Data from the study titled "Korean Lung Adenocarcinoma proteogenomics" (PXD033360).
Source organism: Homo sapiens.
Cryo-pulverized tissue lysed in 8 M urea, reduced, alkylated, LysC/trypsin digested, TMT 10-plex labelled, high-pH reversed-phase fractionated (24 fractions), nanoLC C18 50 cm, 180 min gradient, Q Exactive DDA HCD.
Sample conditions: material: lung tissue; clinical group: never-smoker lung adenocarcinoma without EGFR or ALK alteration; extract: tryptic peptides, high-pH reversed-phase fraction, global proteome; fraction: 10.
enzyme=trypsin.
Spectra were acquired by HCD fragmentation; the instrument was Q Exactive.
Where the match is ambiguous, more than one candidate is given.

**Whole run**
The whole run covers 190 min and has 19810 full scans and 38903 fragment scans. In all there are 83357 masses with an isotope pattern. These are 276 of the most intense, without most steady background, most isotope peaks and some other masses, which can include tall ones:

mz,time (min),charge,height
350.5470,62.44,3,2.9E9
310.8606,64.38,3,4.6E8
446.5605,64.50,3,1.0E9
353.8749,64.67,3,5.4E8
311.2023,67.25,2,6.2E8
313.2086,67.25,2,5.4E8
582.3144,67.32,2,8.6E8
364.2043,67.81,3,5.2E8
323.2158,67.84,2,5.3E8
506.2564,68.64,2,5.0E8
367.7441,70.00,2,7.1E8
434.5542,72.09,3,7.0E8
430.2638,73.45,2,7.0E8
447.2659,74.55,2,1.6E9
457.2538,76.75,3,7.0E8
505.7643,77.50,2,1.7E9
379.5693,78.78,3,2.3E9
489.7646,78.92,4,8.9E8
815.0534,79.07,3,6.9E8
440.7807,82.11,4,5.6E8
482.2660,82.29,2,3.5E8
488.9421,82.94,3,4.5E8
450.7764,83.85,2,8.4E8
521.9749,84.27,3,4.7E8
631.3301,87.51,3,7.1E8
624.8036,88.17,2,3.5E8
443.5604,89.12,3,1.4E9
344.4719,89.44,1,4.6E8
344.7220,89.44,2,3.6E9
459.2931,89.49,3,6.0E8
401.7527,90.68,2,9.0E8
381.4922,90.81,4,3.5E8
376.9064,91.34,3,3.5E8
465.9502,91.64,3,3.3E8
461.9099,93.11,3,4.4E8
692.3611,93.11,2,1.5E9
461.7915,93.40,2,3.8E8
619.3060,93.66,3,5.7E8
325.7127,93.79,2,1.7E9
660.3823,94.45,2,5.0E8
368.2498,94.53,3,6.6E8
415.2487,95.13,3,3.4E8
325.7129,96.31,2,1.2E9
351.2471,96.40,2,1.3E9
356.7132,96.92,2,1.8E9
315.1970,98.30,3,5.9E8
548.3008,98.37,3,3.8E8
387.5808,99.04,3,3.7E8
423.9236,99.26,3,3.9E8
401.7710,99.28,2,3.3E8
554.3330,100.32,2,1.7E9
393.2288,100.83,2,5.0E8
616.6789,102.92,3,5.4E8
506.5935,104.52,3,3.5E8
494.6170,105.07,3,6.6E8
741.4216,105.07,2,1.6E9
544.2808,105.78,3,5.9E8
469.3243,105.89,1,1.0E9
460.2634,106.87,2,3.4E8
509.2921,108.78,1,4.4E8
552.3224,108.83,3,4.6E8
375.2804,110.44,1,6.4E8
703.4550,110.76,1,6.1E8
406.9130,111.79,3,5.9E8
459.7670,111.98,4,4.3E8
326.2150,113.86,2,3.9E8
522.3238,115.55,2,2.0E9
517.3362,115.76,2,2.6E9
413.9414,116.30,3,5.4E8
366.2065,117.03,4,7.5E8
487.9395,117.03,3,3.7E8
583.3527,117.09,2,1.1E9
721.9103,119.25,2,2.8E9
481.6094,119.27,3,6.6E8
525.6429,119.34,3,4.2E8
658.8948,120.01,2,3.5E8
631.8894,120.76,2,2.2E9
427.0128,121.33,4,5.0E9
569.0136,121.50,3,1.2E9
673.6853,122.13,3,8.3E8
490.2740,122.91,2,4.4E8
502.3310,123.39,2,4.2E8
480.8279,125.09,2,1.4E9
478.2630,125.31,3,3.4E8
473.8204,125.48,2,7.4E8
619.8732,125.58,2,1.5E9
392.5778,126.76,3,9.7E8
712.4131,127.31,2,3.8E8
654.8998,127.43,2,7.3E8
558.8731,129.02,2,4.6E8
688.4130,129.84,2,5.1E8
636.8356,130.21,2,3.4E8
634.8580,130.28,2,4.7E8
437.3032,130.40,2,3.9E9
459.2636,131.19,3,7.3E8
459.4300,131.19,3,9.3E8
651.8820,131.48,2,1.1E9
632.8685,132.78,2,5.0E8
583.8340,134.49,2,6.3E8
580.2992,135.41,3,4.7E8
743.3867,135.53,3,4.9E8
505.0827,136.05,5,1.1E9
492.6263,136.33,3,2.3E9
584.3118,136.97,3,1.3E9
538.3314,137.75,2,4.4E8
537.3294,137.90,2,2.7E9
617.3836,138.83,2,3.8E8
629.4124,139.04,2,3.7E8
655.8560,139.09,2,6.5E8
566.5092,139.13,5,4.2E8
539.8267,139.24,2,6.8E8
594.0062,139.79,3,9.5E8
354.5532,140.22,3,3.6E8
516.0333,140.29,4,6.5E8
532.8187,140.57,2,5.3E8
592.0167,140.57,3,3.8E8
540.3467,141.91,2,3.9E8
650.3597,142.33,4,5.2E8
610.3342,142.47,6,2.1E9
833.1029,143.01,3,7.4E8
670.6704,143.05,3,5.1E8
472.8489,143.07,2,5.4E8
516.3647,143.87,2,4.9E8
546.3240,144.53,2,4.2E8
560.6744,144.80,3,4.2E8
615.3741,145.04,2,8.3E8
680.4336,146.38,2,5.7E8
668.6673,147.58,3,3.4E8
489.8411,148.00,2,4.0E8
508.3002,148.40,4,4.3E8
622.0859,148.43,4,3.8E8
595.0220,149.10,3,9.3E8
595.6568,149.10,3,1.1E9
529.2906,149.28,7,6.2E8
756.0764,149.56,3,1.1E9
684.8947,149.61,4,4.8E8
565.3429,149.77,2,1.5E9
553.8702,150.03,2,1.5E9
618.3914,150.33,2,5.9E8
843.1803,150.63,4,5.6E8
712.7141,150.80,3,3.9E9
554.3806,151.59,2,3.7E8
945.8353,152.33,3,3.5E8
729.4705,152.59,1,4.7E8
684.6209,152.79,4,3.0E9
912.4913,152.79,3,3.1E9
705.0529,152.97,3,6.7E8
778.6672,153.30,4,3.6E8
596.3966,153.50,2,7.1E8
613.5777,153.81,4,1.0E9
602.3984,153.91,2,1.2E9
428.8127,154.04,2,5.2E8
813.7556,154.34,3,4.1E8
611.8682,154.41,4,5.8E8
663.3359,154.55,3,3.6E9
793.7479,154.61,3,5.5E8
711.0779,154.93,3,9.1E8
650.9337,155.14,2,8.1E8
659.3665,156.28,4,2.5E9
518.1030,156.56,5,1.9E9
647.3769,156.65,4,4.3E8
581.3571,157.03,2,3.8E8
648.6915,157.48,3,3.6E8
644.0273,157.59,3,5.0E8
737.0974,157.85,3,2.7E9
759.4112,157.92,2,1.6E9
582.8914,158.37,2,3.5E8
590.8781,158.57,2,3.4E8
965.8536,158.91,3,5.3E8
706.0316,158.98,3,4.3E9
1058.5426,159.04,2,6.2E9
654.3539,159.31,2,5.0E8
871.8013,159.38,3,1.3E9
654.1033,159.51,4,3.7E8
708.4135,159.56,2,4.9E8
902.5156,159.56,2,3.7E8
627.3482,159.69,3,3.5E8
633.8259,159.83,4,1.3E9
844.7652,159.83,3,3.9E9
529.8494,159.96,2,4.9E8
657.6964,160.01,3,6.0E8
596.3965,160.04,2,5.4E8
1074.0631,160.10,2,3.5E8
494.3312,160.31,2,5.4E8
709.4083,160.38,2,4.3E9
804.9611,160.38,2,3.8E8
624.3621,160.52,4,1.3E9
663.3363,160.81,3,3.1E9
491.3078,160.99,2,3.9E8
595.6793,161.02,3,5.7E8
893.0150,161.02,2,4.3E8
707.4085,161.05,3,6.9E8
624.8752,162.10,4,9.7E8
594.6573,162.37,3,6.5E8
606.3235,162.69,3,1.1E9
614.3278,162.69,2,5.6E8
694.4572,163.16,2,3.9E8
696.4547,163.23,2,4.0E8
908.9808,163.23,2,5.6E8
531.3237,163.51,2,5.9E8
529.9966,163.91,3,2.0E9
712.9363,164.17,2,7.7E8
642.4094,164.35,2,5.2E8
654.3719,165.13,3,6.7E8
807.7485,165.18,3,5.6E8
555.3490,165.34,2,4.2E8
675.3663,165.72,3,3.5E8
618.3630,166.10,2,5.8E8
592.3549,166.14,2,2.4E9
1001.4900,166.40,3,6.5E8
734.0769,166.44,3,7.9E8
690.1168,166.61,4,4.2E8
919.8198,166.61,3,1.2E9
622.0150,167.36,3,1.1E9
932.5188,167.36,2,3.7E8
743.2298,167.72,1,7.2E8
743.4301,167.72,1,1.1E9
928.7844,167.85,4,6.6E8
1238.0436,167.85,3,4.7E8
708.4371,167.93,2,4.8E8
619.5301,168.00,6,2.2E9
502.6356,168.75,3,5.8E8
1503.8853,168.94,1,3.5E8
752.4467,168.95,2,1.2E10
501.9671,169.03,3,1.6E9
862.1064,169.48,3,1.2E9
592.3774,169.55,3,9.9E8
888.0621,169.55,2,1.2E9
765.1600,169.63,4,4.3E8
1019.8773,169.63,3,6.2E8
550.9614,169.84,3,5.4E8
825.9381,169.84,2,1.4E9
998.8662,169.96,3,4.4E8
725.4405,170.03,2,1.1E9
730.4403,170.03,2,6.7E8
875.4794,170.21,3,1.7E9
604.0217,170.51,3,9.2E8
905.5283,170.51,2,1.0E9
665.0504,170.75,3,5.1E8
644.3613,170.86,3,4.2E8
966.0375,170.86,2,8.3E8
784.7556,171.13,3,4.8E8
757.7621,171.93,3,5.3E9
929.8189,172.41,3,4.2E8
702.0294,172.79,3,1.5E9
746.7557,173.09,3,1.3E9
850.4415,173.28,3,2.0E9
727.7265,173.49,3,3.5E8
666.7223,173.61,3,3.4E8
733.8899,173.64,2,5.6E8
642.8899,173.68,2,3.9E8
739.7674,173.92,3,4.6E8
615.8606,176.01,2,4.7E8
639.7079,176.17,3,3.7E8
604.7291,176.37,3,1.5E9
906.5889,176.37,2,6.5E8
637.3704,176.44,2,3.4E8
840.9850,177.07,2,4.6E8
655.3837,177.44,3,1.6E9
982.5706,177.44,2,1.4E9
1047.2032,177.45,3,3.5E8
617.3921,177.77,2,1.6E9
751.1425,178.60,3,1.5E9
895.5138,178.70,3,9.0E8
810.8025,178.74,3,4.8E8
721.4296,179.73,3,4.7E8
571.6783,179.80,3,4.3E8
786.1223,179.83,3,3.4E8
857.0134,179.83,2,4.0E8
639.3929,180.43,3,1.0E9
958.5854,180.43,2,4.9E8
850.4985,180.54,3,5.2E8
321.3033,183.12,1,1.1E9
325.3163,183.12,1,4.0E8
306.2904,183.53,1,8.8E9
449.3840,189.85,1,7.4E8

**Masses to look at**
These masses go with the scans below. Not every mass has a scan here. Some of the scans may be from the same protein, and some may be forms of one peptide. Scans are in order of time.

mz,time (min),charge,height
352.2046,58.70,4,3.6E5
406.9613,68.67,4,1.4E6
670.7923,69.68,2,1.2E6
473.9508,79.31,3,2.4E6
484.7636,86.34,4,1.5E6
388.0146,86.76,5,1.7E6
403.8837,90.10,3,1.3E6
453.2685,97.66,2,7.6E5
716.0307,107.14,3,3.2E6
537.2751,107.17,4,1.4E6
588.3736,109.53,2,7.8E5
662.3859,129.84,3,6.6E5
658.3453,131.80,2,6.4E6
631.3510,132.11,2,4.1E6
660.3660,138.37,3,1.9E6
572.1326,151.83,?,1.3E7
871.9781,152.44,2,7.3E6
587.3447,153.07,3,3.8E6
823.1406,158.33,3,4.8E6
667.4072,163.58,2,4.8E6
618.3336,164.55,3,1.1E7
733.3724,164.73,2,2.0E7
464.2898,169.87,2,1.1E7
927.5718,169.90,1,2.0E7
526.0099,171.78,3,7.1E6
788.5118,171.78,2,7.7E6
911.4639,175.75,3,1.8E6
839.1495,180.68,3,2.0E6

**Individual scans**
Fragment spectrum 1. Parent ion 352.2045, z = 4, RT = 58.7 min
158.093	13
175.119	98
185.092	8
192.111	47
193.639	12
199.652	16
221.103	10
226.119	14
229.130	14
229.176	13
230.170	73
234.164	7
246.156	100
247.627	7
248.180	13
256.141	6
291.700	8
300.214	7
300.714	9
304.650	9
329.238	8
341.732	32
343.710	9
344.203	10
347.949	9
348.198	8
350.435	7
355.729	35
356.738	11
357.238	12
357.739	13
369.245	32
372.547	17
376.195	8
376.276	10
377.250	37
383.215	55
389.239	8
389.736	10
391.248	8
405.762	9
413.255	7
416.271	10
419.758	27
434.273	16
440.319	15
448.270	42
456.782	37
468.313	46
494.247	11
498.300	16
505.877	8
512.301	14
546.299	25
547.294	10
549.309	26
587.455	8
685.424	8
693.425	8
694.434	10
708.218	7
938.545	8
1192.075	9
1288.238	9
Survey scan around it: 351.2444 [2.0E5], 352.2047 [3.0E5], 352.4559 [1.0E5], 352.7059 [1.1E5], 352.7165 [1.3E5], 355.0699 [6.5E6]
Peaks accounted for:
mz,ion
158.093,y1-NH3
175.119,y1
192.111,y3²⁺
193.639,b1²⁺
226.119,internal PQ
229.130,y2-NH3
230.170,intact tag
246.156,y2
247.627,y4-NH3²⁺
256.141,y4²⁺
291.700,b3²⁺
304.650,y6-NH3²⁺
347.949,precursor-NH3⁴⁺
348.198,precursor-NH3⁴⁺ M+1
355.729,b4²⁺
383.215,y3
391.248,b5²⁺
419.758,b6²⁺
448.270,b7²⁺
468.313,b2-NH3
494.247,y4-NH3
512.301,b8²⁺
693.425,b4-NH3
Possible peptides:
1. [TMT6plex]-RVPQAGGQHAR [secure]

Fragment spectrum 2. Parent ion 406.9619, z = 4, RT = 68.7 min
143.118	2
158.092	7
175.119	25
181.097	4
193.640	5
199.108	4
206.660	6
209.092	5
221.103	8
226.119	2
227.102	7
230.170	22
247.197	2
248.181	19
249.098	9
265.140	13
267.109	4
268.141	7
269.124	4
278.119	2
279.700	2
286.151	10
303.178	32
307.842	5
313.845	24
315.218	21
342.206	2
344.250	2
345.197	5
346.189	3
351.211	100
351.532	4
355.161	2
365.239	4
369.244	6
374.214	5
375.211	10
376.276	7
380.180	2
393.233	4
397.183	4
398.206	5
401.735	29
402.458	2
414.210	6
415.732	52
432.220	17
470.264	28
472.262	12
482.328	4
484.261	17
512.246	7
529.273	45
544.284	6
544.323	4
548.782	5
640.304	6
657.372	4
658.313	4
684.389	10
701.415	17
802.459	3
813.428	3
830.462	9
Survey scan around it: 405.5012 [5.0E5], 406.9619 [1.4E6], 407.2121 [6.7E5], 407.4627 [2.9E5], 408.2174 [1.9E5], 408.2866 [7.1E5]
Peaks accounted for:
mz,ion
158.092,y1-NH3
175.119,y1
193.640,b1²⁺
199.108,internal EP-CO
209.092,internal EP-H2O
227.102,internal EP
230.170,intact tag
249.098,internal EH-H2O
265.140,y4²⁺
267.109,internal EH
286.151,y2-NH3
303.178,y2
342.206,b4-H2O²⁺
351.211,b4²⁺
355.161,internal PEQ
402.458,precursor-H2O⁴⁺
414.210,y3-H2O
415.732,b5²⁺
432.220,y3
482.328,b2-NH3
484.261,b6²⁺
512.246,y4-NH3
529.273,y4
548.782,b7²⁺
640.304,y5-H2O
658.313,y5
684.389,b4-NH3
701.415,b4
802.459,a5
813.428,b5-NH3
830.462,b5
Possible peptides:
1. [TMT6plex]-RLSDEHEPEQR [secure]

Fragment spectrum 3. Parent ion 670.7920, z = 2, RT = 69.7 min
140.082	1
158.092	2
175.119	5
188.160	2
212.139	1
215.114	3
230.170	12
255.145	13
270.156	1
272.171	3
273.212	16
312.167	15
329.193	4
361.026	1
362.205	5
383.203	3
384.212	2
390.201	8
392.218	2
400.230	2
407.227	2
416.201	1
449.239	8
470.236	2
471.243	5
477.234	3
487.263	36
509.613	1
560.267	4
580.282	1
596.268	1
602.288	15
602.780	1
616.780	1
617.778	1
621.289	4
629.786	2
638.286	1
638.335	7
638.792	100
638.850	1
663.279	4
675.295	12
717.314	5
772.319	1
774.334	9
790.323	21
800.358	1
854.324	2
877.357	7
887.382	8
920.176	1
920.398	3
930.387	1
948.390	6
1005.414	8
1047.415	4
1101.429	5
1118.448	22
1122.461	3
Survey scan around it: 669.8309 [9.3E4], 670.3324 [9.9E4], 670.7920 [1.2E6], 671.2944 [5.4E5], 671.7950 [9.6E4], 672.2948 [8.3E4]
Peaks accounted for:
mz,ion
158.092,y1-NH3
175.119,y1
230.170,intact tag
255.145,y2-NH3
272.171,y2
312.167,y3-NH3
329.193,y3
362.205,a1
383.203,y4-NH3
390.201,b1
400.230,y4
449.239,a2
470.236,y5-NH3
477.234,b2
487.263,y5
560.267,b3-CH4SO
596.268,a3
602.288,y6
638.792,precursor-CH4SO²⁺
675.295,b4-CH4SO
717.314,y7
790.323,b5-CH4SO
800.358,y8-CH4SO
854.324,b5
877.357,b6-CH4SO
887.382,y9-CH4SO
948.390,b7-CH4SO
1005.414,b8-CH4SO
Possible peptides:
1. [TMT6plex]-C[Carbamidomethyl]SM[Oxidation]DDSAGPR [secure]

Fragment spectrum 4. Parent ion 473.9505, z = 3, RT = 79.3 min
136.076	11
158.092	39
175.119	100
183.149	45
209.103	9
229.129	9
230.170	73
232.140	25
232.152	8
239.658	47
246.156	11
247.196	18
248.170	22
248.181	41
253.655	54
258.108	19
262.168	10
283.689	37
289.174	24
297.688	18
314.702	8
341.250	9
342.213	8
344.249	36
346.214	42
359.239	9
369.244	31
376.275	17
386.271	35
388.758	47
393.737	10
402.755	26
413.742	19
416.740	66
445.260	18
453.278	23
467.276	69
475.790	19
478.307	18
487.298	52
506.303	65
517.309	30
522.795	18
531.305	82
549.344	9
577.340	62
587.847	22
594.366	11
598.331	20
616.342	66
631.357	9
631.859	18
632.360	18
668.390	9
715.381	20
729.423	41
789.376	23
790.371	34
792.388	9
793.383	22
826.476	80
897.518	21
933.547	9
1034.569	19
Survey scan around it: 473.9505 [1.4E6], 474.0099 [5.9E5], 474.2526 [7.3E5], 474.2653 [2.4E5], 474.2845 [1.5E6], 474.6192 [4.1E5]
Peaks accounted for:
mz,ion
158.092,y1-NH3
175.119,y1
209.103,internal HA
229.129,y2-NH3
230.170,intact tag
246.156,y2
253.655,b2-NH3²⁺
258.108,internal EQ
262.168,b2²⁺
289.174,b3-NH3²⁺
297.688,b3²⁺
342.213,y3-NH3
346.214,b4²⁺
359.239,y3
386.271,b1
402.755,b5²⁺
413.742,y7²⁺
467.276,b6²⁺
487.298,y4
506.303,b2-NH3
522.795,b7-NH3²⁺
531.305,b7²⁺
577.340,b3-NH3
587.847,b8²⁺
594.366,b3
598.331,y5-H2O
616.342,y5
729.423,y6
826.476,y7
897.518,y8
933.547,b6
1034.569,y9
Possible peptides:
1. [TMT6plex]-RHAPIEQLAR [secure]

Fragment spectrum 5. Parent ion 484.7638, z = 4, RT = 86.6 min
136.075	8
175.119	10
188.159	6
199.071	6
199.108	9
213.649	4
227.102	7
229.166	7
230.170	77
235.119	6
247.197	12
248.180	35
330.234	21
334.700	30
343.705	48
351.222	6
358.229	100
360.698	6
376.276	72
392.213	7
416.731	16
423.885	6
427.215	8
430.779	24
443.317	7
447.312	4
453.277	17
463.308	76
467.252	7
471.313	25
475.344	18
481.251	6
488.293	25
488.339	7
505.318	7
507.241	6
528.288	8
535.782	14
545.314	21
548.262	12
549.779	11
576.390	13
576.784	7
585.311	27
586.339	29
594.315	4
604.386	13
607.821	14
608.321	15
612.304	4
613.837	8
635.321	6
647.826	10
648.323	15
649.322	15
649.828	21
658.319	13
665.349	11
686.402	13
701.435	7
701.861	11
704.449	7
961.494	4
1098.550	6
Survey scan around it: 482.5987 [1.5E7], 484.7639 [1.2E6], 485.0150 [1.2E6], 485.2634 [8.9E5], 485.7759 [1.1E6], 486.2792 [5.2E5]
Peaks accounted for:
mz,ion
230.170,intact tag
351.222,y4²⁺
376.276,y1
416.731,b5²⁺
475.344,y2
481.251,b6²⁺
549.779,b7²⁺
604.386,y3
658.319,b9-NH3²⁺
701.435,y4
961.494,b6
1098.550,b7
Possible peptides:
1. [TMT6plex]-FRPSDEHHPEVK[TMT6plex] [probable]

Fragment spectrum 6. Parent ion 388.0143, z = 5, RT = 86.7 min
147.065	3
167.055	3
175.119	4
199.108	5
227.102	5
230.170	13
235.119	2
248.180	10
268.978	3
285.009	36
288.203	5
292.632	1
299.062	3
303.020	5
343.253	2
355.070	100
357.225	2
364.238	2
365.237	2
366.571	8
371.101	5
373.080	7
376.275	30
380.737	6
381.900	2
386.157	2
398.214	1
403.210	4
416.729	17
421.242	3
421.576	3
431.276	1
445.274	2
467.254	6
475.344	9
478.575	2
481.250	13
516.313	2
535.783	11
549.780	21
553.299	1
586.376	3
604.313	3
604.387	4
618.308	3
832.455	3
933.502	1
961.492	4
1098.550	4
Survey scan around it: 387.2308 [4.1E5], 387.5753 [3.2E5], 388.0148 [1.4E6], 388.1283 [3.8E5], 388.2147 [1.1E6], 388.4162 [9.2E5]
The same neutral mass as scan 5, at another charge and at about the same time. Recurring here: scan 5's b5²⁺, b6, b6²⁺, b7, b7²⁺, y1, y2 and y3.
Peaks accounted for:
mz,ion
230.170,intact tag
376.275,y1
416.729,b5²⁺
475.344,y2
481.250,b6²⁺
516.313,b2-NH3
549.780,b7²⁺
586.376,y3-H2O
604.387,y3
618.308,b8²⁺
832.455,b5
933.502,a6
961.492,b6
1098.550,b7
Possible peptides:
1. [TMT6plex]-FRPSDEHHPEVK[TMT6plex] [secure]

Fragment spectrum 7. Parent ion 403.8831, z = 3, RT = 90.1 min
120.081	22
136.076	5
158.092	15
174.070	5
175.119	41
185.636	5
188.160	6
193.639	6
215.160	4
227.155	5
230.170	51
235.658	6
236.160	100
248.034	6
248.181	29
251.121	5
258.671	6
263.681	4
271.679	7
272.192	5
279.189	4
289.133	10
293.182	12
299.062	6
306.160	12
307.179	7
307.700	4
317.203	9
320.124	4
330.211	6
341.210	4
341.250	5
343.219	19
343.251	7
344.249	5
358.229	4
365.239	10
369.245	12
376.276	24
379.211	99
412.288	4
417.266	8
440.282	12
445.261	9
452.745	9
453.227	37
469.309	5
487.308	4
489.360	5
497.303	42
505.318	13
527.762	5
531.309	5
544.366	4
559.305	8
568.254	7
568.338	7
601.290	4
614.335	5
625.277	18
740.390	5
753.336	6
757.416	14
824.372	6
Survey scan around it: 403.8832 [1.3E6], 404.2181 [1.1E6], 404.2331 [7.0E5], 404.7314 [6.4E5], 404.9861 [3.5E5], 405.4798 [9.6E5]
Peaks accounted for:
mz,ion
120.081,immonium F
158.092,y1-NH3
175.119,y1
193.639,b1²⁺
230.170,intact tag
289.133,y2-NH3
306.160,y2
320.124,internal GDF
379.211,b6²⁺
440.282,b2-NH3
452.745,b7²⁺
453.227,y3
497.303,b3-NH3
568.254,y4
568.338,b4-NH3
625.277,y5
740.390,b6-NH3
753.336,y7
757.416,b6
824.372,y8
Possible peptides:
1. [TMT6plex]-RAGAGDFMR [secure]

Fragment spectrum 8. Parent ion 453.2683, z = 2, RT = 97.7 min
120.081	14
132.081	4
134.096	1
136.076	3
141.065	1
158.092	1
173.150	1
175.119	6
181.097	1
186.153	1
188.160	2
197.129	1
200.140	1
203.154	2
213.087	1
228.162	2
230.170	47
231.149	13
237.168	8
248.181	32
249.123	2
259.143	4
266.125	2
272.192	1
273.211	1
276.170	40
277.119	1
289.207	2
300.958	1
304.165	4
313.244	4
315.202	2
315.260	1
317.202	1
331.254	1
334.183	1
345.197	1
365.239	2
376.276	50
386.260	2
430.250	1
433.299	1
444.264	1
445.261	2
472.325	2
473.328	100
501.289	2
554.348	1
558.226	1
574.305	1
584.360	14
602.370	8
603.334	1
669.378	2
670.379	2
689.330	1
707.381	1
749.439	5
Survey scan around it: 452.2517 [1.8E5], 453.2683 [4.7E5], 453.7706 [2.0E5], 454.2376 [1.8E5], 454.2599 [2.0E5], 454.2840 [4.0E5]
Peaks accounted for: no assignments
Possible peptides: no reliable match

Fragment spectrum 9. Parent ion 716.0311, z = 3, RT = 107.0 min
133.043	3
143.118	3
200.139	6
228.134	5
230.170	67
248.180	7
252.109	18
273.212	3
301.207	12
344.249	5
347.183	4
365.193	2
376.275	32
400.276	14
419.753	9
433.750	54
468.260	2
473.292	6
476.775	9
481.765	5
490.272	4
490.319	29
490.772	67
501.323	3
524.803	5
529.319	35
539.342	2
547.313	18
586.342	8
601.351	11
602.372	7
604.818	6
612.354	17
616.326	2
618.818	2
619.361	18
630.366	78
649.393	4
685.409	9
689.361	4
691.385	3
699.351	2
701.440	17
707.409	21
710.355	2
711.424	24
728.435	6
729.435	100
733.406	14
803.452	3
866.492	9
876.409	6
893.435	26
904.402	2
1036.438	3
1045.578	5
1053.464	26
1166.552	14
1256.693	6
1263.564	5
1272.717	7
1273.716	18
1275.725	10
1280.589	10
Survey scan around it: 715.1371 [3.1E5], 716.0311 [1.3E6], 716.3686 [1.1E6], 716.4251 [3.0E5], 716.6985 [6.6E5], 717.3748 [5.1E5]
Peaks accounted for:
mz,ion
133.043,immonium C(cam)
200.139,internal NL-CO
228.134,internal NL
230.170,intact tag
252.109,internal HN
273.212,a1
301.207,b1
365.193,internal HNL
376.275,y1
400.276,b2
433.750,b6²⁺
473.292,y2-NH3
481.765,b7-H2O²⁺
490.319,y2
490.772,b7²⁺
501.323,a3
529.319,b3
547.313,b8²⁺
601.351,y3-H2O
602.372,a4
612.354,b4-H2O
618.818,b9-NH3²⁺
619.361,y3
630.366,b4
701.440,a5
710.355,precursor-NH3³⁺
711.424,b5-H2O
729.435,b5
733.406,y4
866.492,b6
876.409,y5-NH3
893.435,y5
1036.438,y6-NH3
1053.464,y6
1166.552,y7
1263.564,y8-NH3
1280.589,y8
Possible peptides:
1. [TMT6plex]-AVETVHNLC[Carbamidomethyl]C[Carbamidomethyl]NENK[TMT6plex] [secure]

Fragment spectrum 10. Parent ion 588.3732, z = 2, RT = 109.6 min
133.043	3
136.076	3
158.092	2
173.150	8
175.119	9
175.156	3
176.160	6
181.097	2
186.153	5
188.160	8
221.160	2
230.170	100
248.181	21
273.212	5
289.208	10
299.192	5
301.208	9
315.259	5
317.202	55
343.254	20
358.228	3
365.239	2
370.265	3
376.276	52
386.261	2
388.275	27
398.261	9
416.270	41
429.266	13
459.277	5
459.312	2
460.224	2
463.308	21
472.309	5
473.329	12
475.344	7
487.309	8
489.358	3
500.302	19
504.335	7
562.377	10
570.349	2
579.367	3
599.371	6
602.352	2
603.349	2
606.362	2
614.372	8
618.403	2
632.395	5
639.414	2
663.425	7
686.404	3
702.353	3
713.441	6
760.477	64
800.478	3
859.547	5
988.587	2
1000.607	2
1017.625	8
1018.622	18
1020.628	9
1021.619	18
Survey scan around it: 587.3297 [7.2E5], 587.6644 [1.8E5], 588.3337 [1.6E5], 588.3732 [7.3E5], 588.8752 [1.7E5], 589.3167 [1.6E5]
Peaks accounted for:
mz,ion
230.170,intact tag
289.208,a1
317.202,b1
376.276,y1
388.275,a2
398.261,b2-H2O
416.270,b2
463.308,y2
562.377,y3
579.367,precursor-H2O²⁺
614.372,b4
663.425,y4
713.441,b5
760.477,y5
800.478,b6
859.547,y6
Possible peptides:
1. [TMT6plex]-SVPTVSK[TMT6plex] [probable]

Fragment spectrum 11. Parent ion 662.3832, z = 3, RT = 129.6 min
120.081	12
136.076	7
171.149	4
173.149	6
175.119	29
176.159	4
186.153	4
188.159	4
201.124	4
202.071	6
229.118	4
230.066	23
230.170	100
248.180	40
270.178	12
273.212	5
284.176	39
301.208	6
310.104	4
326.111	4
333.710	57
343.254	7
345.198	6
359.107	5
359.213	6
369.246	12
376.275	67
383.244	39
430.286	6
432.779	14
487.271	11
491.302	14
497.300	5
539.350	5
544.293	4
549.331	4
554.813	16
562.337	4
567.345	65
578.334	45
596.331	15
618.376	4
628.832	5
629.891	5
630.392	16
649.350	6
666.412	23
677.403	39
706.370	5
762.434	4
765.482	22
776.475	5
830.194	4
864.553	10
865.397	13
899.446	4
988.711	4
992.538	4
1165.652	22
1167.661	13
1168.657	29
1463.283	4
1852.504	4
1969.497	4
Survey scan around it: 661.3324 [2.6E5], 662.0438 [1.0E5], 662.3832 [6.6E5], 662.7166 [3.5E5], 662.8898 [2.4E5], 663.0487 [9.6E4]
Peaks accounted for:
mz,ion
201.124,internal TV
229.118,internal VE
230.170,intact tag
284.176,b3²⁺
333.710,b4²⁺
343.254,b1
376.275,y1
383.244,b5²⁺
430.286,b2
432.779,b6²⁺
491.302,y2
497.300,b7²⁺
539.350,a3
549.331,b3-H2O
554.813,b8²⁺
567.345,b3
578.334,y3
596.331,b9-H2O²⁺
666.412,b4
677.403,y4
765.482,b5
776.475,y5
864.553,b6
992.538,y7
Possible peptides:
1. [TMT6plex]-ISHVVVEDTVVSDK[TMT6plex] [secure]

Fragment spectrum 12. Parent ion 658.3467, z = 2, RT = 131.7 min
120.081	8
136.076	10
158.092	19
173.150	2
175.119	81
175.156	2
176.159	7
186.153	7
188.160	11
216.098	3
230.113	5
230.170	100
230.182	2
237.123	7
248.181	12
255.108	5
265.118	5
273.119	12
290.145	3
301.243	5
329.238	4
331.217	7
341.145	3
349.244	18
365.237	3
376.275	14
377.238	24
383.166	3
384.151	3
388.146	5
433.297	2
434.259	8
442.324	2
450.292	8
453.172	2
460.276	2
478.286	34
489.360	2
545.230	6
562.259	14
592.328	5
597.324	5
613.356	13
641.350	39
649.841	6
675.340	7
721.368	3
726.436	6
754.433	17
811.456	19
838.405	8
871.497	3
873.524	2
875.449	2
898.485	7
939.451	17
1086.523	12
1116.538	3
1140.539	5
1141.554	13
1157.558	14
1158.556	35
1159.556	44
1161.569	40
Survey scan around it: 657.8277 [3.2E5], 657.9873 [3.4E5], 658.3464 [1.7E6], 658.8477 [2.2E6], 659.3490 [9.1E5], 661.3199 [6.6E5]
Peaks accounted for:
mz,ion
120.081,immonium F
136.076,immonium Y
158.092,y1-NH3
175.119,y1
216.098,internal SQ
230.170,intact tag
237.123,internal TY-CO
265.118,internal TY
273.119,y2-NH3
290.145,y2
349.244,a1
377.238,b1
388.146,internal GSQD
450.292,a2
460.276,b2-H2O
478.286,b2
545.230,y5-NH3
562.259,y5
613.356,a3
641.350,b3
675.340,y6
726.436,a4
754.433,b4
811.456,b5
838.405,y7
898.485,b6
939.451,y8
Possible peptides:
1. [TMT6plex]-FTYLGSQDR [secure]

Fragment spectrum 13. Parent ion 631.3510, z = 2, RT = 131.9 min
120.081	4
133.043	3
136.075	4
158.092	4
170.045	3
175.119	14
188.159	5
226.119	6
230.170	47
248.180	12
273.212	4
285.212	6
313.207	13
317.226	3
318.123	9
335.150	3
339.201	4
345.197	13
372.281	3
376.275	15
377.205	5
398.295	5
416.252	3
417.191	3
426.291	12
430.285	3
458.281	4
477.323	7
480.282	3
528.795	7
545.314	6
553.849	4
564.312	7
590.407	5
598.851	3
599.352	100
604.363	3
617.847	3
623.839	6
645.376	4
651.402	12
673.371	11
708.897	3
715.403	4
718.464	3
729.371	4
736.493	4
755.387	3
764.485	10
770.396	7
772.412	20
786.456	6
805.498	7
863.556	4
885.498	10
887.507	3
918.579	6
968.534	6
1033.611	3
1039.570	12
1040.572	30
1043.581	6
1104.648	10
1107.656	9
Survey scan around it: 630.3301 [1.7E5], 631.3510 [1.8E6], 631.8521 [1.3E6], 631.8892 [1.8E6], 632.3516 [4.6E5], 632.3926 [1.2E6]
Peaks accounted for:
mz,ion
133.043,immonium C(cam)
158.092,y1-NH3
175.119,y1
230.170,intact tag
318.123,y2-NH3
335.150,y2
377.205,b1
417.191,y3-NH3
426.291,b2-CH4SO
599.352,precursor-CH4SO²⁺
651.402,b4-CH4SO
715.403,b4
755.387,y6-NH3
764.485,b5-CH4SO
772.412,y6
863.556,b6-CH4SO
885.498,y7
Possible peptides:
1. [TMT6plex]-M[Oxidation]LPQLVC[Carbamidomethyl]R [probable]

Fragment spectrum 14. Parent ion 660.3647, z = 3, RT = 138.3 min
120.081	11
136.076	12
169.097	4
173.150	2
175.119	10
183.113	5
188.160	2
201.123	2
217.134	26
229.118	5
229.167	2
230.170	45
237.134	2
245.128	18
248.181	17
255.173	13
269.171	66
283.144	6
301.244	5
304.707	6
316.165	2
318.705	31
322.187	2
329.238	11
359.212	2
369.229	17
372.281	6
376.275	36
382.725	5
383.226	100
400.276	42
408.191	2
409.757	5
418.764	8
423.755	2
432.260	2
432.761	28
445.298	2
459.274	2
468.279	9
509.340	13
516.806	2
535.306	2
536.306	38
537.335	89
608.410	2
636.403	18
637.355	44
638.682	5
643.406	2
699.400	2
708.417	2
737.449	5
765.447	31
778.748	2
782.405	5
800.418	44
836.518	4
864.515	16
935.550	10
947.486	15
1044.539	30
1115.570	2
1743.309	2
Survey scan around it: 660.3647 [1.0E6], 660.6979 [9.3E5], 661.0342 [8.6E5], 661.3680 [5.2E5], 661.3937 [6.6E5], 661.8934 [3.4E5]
Peaks accounted for:
mz,ion
120.081,immonium F
136.076,immonium Y
169.097,internal AP
201.123,internal VE-CO
217.134,internal PF-CO
229.118,internal VE
230.170,intact tag
237.134,internal HV
245.128,internal PF
269.171,b3²⁺
301.244,a1
316.165,internal APF
318.705,b4²⁺
329.238,b1
372.281,a2
376.275,y1
383.226,b5²⁺
400.276,b2
408.191,internal PFY
423.755,b6-H2O²⁺
432.761,b6²⁺
459.274,b7-H2O²⁺
468.279,b7²⁺
509.340,a3
516.806,b8²⁺
536.306,y2
537.335,b3
608.410,a4
636.403,b4
637.355,y3
737.449,a5
765.447,b5
782.405,y4-H2O
800.418,y4
836.518,a6
864.515,b6
935.550,b7
947.486,y5
1044.539,y6
1115.570,y7
Possible peptides:
1. [TMT6plex]-VAHVEVAPFYTC[Carbamidomethyl]K[TMT6plex] [secure]

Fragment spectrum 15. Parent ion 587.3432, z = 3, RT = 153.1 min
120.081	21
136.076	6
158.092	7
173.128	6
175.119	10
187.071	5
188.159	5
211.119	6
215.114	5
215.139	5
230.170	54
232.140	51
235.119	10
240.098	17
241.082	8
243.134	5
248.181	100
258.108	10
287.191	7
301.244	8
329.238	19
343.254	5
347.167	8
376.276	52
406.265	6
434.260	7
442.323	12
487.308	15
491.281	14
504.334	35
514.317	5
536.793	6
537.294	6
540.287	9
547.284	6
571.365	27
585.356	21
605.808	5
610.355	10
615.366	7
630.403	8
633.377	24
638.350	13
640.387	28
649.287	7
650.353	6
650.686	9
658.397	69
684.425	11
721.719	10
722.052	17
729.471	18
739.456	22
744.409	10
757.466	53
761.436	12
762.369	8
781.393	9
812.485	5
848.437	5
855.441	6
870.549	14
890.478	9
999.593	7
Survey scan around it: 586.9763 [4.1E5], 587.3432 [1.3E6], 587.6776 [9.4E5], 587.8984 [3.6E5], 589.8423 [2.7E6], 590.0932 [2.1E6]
Peaks accounted for:
mz,ion
215.139,internal LE-CO
230.170,intact tag
240.098,internal EQ-H2O
243.134,internal LE
258.108,internal EQ
301.244,a1
329.238,b1
376.276,y1
442.323,b2
487.308,y2-NH3
504.334,y2
571.365,b3
615.366,y3-H2O
630.403,a4
633.377,y3
640.387,b4-H2O
658.397,b4
729.471,a5
739.456,b5-H2O
744.409,y4-NH3
757.466,b5
761.436,y4
870.549,b6
890.478,y5
999.593,b7
Possible peptides:
1. [TMT6plex]-VLESVIEQEQK[TMT6plex] [secure]

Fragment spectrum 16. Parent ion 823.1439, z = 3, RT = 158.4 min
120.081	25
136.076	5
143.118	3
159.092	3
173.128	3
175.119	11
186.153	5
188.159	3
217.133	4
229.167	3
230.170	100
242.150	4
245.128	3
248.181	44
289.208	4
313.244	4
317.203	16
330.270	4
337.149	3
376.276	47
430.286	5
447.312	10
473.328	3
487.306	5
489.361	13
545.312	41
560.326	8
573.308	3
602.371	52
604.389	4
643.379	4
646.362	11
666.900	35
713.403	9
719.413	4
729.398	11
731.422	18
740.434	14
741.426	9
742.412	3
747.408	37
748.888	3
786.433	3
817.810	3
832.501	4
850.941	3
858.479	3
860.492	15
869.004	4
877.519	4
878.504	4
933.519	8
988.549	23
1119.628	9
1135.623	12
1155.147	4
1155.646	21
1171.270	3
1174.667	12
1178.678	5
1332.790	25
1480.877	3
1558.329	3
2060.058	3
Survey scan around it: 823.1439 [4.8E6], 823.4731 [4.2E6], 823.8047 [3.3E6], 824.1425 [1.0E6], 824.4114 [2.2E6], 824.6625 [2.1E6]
Peaks accounted for:
mz,ion
120.081,immonium F
217.133,internal FP-CO
230.170,intact tag
242.150,internal LQ
245.128,internal FP
289.208,a1
317.203,b1
376.276,y1
430.286,b2
487.306,y2-H2O
545.312,b3
602.371,y3
646.362,b4
666.900,y7²⁺
713.403,y4-H2O
719.413,a5
729.398,b5-H2O
740.434,y8²⁺
747.408,b5
832.501,a6
860.492,b6
869.004,b11²⁺
933.519,b12²⁺
988.549,b7
1135.623,b8
1332.790,y7
Possible peptides:
1. [TMT6plex]-SLDTTLQFPFK[TMT6plex]EPEK[TMT6plex] [secure]

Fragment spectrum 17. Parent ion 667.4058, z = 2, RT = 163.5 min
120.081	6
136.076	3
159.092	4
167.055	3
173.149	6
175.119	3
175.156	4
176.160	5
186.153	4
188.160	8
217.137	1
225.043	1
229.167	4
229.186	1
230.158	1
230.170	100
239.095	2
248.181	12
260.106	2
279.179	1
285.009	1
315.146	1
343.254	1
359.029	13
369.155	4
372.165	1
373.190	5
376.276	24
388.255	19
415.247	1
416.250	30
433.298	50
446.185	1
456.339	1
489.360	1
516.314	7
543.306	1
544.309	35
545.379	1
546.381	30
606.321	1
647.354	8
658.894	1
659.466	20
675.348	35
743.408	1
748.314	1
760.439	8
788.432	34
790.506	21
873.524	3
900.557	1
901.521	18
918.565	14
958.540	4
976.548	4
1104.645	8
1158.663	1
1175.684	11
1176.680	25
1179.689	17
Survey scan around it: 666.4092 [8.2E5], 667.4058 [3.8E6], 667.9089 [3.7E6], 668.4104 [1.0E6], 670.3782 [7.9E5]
Peaks accounted for:
mz,ion
159.092,immonium W
230.170,intact tag
260.106,internal QM
373.190,internal QML
376.276,y1
388.255,a1
416.250,b1
433.298,y2
516.314,a2
544.309,b2
546.381,y3
647.354,a3
658.894,precursor-NH3²⁺
659.466,y4
675.348,b3
760.439,a4
788.432,b4
790.506,y5
873.524,a5
901.521,b5
918.565,y6
958.540,b6
Possible peptides:
1. [TMT6plex]-WQMLIGK[TMT6plex] [secure]

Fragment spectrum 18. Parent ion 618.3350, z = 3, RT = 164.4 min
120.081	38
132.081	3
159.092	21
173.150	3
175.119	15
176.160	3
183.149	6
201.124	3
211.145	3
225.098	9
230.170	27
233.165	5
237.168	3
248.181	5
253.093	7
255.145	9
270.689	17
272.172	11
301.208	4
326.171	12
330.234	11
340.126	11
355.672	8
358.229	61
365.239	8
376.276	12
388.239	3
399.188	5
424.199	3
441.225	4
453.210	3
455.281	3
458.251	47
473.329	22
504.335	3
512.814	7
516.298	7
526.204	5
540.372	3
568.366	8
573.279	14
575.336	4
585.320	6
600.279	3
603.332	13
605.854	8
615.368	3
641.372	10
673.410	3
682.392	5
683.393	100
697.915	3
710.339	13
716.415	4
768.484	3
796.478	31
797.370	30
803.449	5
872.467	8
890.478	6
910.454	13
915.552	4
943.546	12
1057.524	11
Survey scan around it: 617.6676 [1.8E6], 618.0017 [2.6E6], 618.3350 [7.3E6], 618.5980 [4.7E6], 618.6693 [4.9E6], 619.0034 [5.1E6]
Peaks accounted for:
mz,ion
120.081,immonium F
159.092,immonium W
175.119,y1
183.149,internal PI-CO
201.124,internal LS
211.145,internal PI
225.098,internal SH
230.170,intact tag
253.093,internal HD
255.145,y2-NH3
272.172,y2
326.171,internal PID
330.234,a1
340.126,internal SHD
355.672,y5²⁺
358.229,b1
399.188,y6²⁺
441.225,y3-NH3
453.210,internal LSHD
455.281,b2
458.251,y3
526.204,internal SHDW
540.372,a3
568.366,b3
573.279,y4
683.393,b4
710.339,y5
768.484,a5
796.478,b5
797.370,y6
910.454,y7
915.552,a6
943.546,b6
1057.524,y8
Possible peptides:
1. [TMT6plex]-QPIDIFLSHDWPR [secure]

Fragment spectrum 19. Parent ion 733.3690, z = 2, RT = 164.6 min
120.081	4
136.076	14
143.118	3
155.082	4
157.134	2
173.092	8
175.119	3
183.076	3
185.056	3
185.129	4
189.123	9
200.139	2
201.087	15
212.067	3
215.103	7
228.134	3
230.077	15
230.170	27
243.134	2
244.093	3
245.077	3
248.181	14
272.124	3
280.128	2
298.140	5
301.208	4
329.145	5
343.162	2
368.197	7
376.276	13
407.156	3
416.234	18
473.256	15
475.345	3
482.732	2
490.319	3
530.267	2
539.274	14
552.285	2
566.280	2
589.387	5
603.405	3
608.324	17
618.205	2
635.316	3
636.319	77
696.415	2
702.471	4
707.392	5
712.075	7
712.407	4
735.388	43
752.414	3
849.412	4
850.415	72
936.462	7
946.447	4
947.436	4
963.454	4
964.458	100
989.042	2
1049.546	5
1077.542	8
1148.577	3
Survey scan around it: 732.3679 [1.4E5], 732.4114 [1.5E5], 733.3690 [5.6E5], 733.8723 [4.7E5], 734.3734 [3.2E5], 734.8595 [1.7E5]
Peaks accounted for:
mz,ion
136.076,immonium Y
157.134,internal LA-CO
173.092,internal AE-CO
183.076,internal AE-H2O
185.129,internal LA
189.123,y2
200.139,internal NL-CO
201.087,internal AE
215.103,internal VD
228.134,internal NL
230.077,internal DN
230.170,intact tag
272.124,internal AEA
301.208,b1
329.145,internal VDN
343.162,internal DNL
416.234,b2
473.256,b3
608.324,a4
636.319,b4
707.392,a5
735.388,b5
850.415,b6
936.462,a7
946.447,b7-H2O
947.436,b7-NH3
964.458,b7
1049.546,a8
1077.542,b8
1148.577,b9
Possible peptides:
1. [TMT6plex]-ADGYVDNLAEAV [secure]

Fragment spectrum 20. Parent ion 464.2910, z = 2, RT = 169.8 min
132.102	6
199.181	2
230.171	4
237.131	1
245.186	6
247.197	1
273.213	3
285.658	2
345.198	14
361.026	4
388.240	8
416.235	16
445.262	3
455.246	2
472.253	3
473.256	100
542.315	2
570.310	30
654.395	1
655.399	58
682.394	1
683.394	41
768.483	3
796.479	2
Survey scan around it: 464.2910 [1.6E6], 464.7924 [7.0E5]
Peaks accounted for:
mz,ion
132.102,y1
230.171,intact tag
245.186,y2
345.198,b1
388.240,a2
416.235,b2
445.262,a3
455.246,b3-H2O
473.256,b3
542.315,a4
570.310,b4
655.399,a5
683.394,b5
768.483,a6
796.479,b6
Possible peptides:
1. [TMT6plex]-DAGPLLI [secure]

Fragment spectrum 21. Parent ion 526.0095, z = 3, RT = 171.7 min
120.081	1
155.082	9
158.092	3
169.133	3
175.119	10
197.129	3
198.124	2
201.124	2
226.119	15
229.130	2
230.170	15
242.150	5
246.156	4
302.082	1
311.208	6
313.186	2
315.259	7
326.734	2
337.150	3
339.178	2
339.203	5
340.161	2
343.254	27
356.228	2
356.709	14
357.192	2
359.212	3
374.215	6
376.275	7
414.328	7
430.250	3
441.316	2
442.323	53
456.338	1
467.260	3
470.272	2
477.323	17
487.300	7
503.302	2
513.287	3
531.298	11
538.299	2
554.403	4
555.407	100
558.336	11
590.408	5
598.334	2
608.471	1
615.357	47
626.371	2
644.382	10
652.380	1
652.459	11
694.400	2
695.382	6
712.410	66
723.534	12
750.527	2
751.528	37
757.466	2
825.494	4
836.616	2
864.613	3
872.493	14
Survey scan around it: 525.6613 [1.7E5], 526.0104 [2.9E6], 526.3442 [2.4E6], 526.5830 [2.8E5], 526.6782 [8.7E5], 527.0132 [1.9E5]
Peaks accounted for:
mz,ion
155.082,internal PG
158.092,y1-NH3
169.133,internal PV-CO
175.119,y1
197.129,internal PV
226.119,internal PGA
229.130,y2-NH3
230.170,intact tag
242.150,internal LQ
246.156,y2
313.186,internal ALQ
315.259,a1
339.203,internal LPGA
343.254,b1
356.709,y7²⁺
357.192,y3-NH3
374.215,y3
414.328,a2
442.323,b2
467.260,internal PGALQ
470.272,y4-NH3
487.300,y4
538.299,internal PGALQA
555.407,b3
558.336,y5
598.334,y6-NH3
615.357,y6
652.459,b4
695.382,y7-NH3
712.410,y7
723.534,a5
751.528,b5
825.494,y8
836.616,a6
864.613,b6
Possible peptides:
1. [TMT6plex]-LVLPVLPGALQAR [secure]

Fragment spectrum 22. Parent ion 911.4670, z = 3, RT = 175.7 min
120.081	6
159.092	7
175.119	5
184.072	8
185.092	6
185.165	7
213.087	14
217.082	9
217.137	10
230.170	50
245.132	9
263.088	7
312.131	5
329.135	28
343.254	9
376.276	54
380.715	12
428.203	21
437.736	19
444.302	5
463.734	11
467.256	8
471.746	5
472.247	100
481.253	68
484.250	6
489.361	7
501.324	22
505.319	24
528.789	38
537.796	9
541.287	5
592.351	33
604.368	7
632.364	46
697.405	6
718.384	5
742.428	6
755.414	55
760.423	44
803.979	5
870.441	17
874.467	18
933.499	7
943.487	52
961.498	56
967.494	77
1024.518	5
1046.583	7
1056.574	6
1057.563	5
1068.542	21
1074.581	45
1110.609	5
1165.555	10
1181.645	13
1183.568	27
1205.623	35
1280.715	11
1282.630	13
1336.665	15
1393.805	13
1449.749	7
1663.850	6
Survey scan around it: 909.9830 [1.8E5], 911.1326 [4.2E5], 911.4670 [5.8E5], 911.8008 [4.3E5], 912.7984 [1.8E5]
Peaks accounted for:
mz,ion
185.092,internal PD-CO
213.087,internal PD
217.082,internal DT
217.137,internal LM-CO
230.170,intact tag
245.132,internal LM
263.088,internal MM
343.254,b1
376.276,y1
444.302,b2
484.250,y6²⁺
501.324,b3
505.319,y2
592.351,y3
604.368,a4
632.364,b4
755.414,y4
760.423,b5
870.441,y5
874.467,b6
933.499,a7
943.487,b7-H2O
961.498,b7
967.494,y6
1046.583,a8
1056.574,b8-H2O
1057.563,b8-NH3
1068.542,y7
1074.581,b8
1165.555,y8-H2O
1183.568,y8
1205.623,b9
1282.630,y9
1336.665,b10
1449.749,b11
1663.850,b13
Possible peptides:
1. [TMT6plex]-LTGMQNSLMMLVDTPDYSEK[TMT6plex] at M+1 [secure]

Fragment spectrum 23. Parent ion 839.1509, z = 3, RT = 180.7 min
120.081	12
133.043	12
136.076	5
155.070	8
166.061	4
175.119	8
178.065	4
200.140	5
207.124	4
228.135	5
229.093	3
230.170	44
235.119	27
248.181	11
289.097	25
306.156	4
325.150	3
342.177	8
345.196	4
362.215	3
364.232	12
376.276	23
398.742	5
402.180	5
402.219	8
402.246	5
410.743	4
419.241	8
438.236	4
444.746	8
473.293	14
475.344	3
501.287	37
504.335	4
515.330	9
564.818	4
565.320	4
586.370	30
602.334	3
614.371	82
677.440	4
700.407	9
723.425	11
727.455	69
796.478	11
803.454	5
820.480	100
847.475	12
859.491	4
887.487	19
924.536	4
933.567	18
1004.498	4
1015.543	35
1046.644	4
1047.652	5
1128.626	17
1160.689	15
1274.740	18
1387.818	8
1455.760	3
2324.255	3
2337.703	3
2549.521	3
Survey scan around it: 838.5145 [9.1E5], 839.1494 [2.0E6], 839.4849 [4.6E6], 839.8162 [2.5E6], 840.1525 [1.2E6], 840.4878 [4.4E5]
Peaks accounted for:
mz,ion
133.043,immonium C(cam)
175.119,y1
200.140,internal LN-CO
207.124,internal PH-CO
228.135,internal LN
229.093,internal NN
230.170,intact tag
235.119,internal PH
289.097,internal C[Carbamidomethyl]Q
306.156,internal PHA
342.177,internal LNN
345.196,b1
362.215,y6²⁺
402.180,internal LC[Carbamidomethyl]Q
402.219,b2
402.246,y3
410.743,y7²⁺
419.241,internal LPHA
473.293,a3
501.287,b3
515.330,y4
586.370,y5
614.371,b4
723.425,y6
727.455,b5
803.454,y7-NH3
820.480,y7
859.491,a6
887.487,b6
933.567,y8
1015.543,b7
1046.644,y9
1047.652,y9 M+1
1128.626,b8
1160.689,y10
1274.740,y11
1387.818,y12
Possible peptides:
1. [TMT6plex]-DGVLLC[Carbamidomethyl]QLLNNLLPHAINLR [secure]

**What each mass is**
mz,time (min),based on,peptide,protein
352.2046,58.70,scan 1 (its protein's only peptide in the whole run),[TMT6plex]-RVPQAGGQHAR,ADGRG5 (rests on one peptide)
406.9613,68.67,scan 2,[TMT6plex]-RLSDEHEPEQR,DBR1
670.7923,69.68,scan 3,[TMT6plex]-C[Carbamidomethyl]SM[Oxidation]DDSAGPR,SFTPB
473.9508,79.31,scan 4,[TMT6plex]-RHAPIEQLAR,NUMB
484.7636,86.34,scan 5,[TMT6plex]-FRPSDEHHPEVK[TMT6plex],LHPP
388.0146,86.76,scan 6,[TMT6plex]-FRPSDEHHPEVK[TMT6plex],LHPP
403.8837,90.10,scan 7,[TMT6plex]-RAGAGDFMR,FKBP10
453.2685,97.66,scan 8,no label,-
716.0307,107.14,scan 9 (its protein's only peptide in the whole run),[TMT6plex]-AVETVHNLC[Carbamidomethyl]C[Carbamidomethyl]NENK[TMT6plex],NELFCD (rests on one peptide)
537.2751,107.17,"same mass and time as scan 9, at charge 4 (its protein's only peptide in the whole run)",[TMT6plex]-AVETVHNLC[Carbamidomethyl]C[Carbamidomethyl]NENK[TMT6plex],NELFCD (rests on one peptide)
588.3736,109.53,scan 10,[TMT6plex]-SVPTVSK[TMT6plex],RBL2
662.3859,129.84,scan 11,[TMT6plex]-ISHVVVEDTVVSDK[TMT6plex],WAPL
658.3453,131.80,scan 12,[TMT6plex]-FTYLGSQDR,ZC3HAV1
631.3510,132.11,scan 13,[TMT6plex]-M[Oxidation]LPQLVC[Carbamidomethyl]R,SFTPB
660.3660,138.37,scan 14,[TMT6plex]-VAHVEVAPFYTC[Carbamidomethyl]K[TMT6plex],XPR1
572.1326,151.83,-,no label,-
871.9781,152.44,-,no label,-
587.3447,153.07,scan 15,[TMT6plex]-VLESVIEQEQK[TMT6plex],RBL2
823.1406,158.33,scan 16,[TMT6plex]-SLDTTLQFPFK[TMT6plex]EPEK[TMT6plex],VAV1
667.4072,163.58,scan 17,[TMT6plex]-WQMLIGK[TMT6plex],ZC3HAV1
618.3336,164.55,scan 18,[TMT6plex]-QPIDIFLSHDWPR,DBR1
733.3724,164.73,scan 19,[TMT6plex]-ADGYVDNLAEAV,LHPP
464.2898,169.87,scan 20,[TMT6plex]-DAGPLLI,CORO1A
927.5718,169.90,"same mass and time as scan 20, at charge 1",[TMT6plex]-DAGPLLI,CORO1A
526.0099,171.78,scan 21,[TMT6plex]-LVLPVLPGALQAR,SFTPB
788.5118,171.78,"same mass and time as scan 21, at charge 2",[TMT6plex]-LVLPVLPGALQAR,SFTPB
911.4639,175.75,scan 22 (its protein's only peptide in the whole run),[TMT6plex]-LTGMQNSLMMLVDTPDYSEK[TMT6plex] at M+1,COG7 (rests on one peptide)
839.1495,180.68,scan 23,[TMT6plex]-DGVLLC[Carbamidomethyl]QLLNNLLPHAINLR,VAV1

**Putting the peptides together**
- Scans 2 and 18: 2 peptides of Lariat debranching enzyme (DBR1, Q9UK59). These scans cover residues 166-178 and 512-522 of its 544 residues.
- Scans 3, 13 and 21: 3 peptides of Pulmonary surfactant-associated protein B (SFTPB, P07988). These scans cover residues 176-188, 265-272 and 277-286 of its 381 residues.
- Scans 5, 6 and 19: 2 peptides of Phospholysine phosphohistidine inorganic pyrophosphate phosphatase (LHPP, Q9H008). These scans cover residues 238-261 of its 270 residues.
- Scans 10 and 15: 2 peptides of Retinoblastoma-like protein 2 (RBL2, Q08999). These scans cover residues 98-104 and 502-512 of its 1139 residues.
- Scans 12 and 17: 2 peptides of Zinc finger CCCH-type antiviral protein 1 (ZC3HAV1, Q7Z2W4). These scans cover residues 297-305 and 538-544 of its 902 residues.
- Scans 16 and 23: 2 peptides of Proto-oncogene vav (VAV1, P15498). These scans cover residues 39-58 and 756-770 of its 845 residues.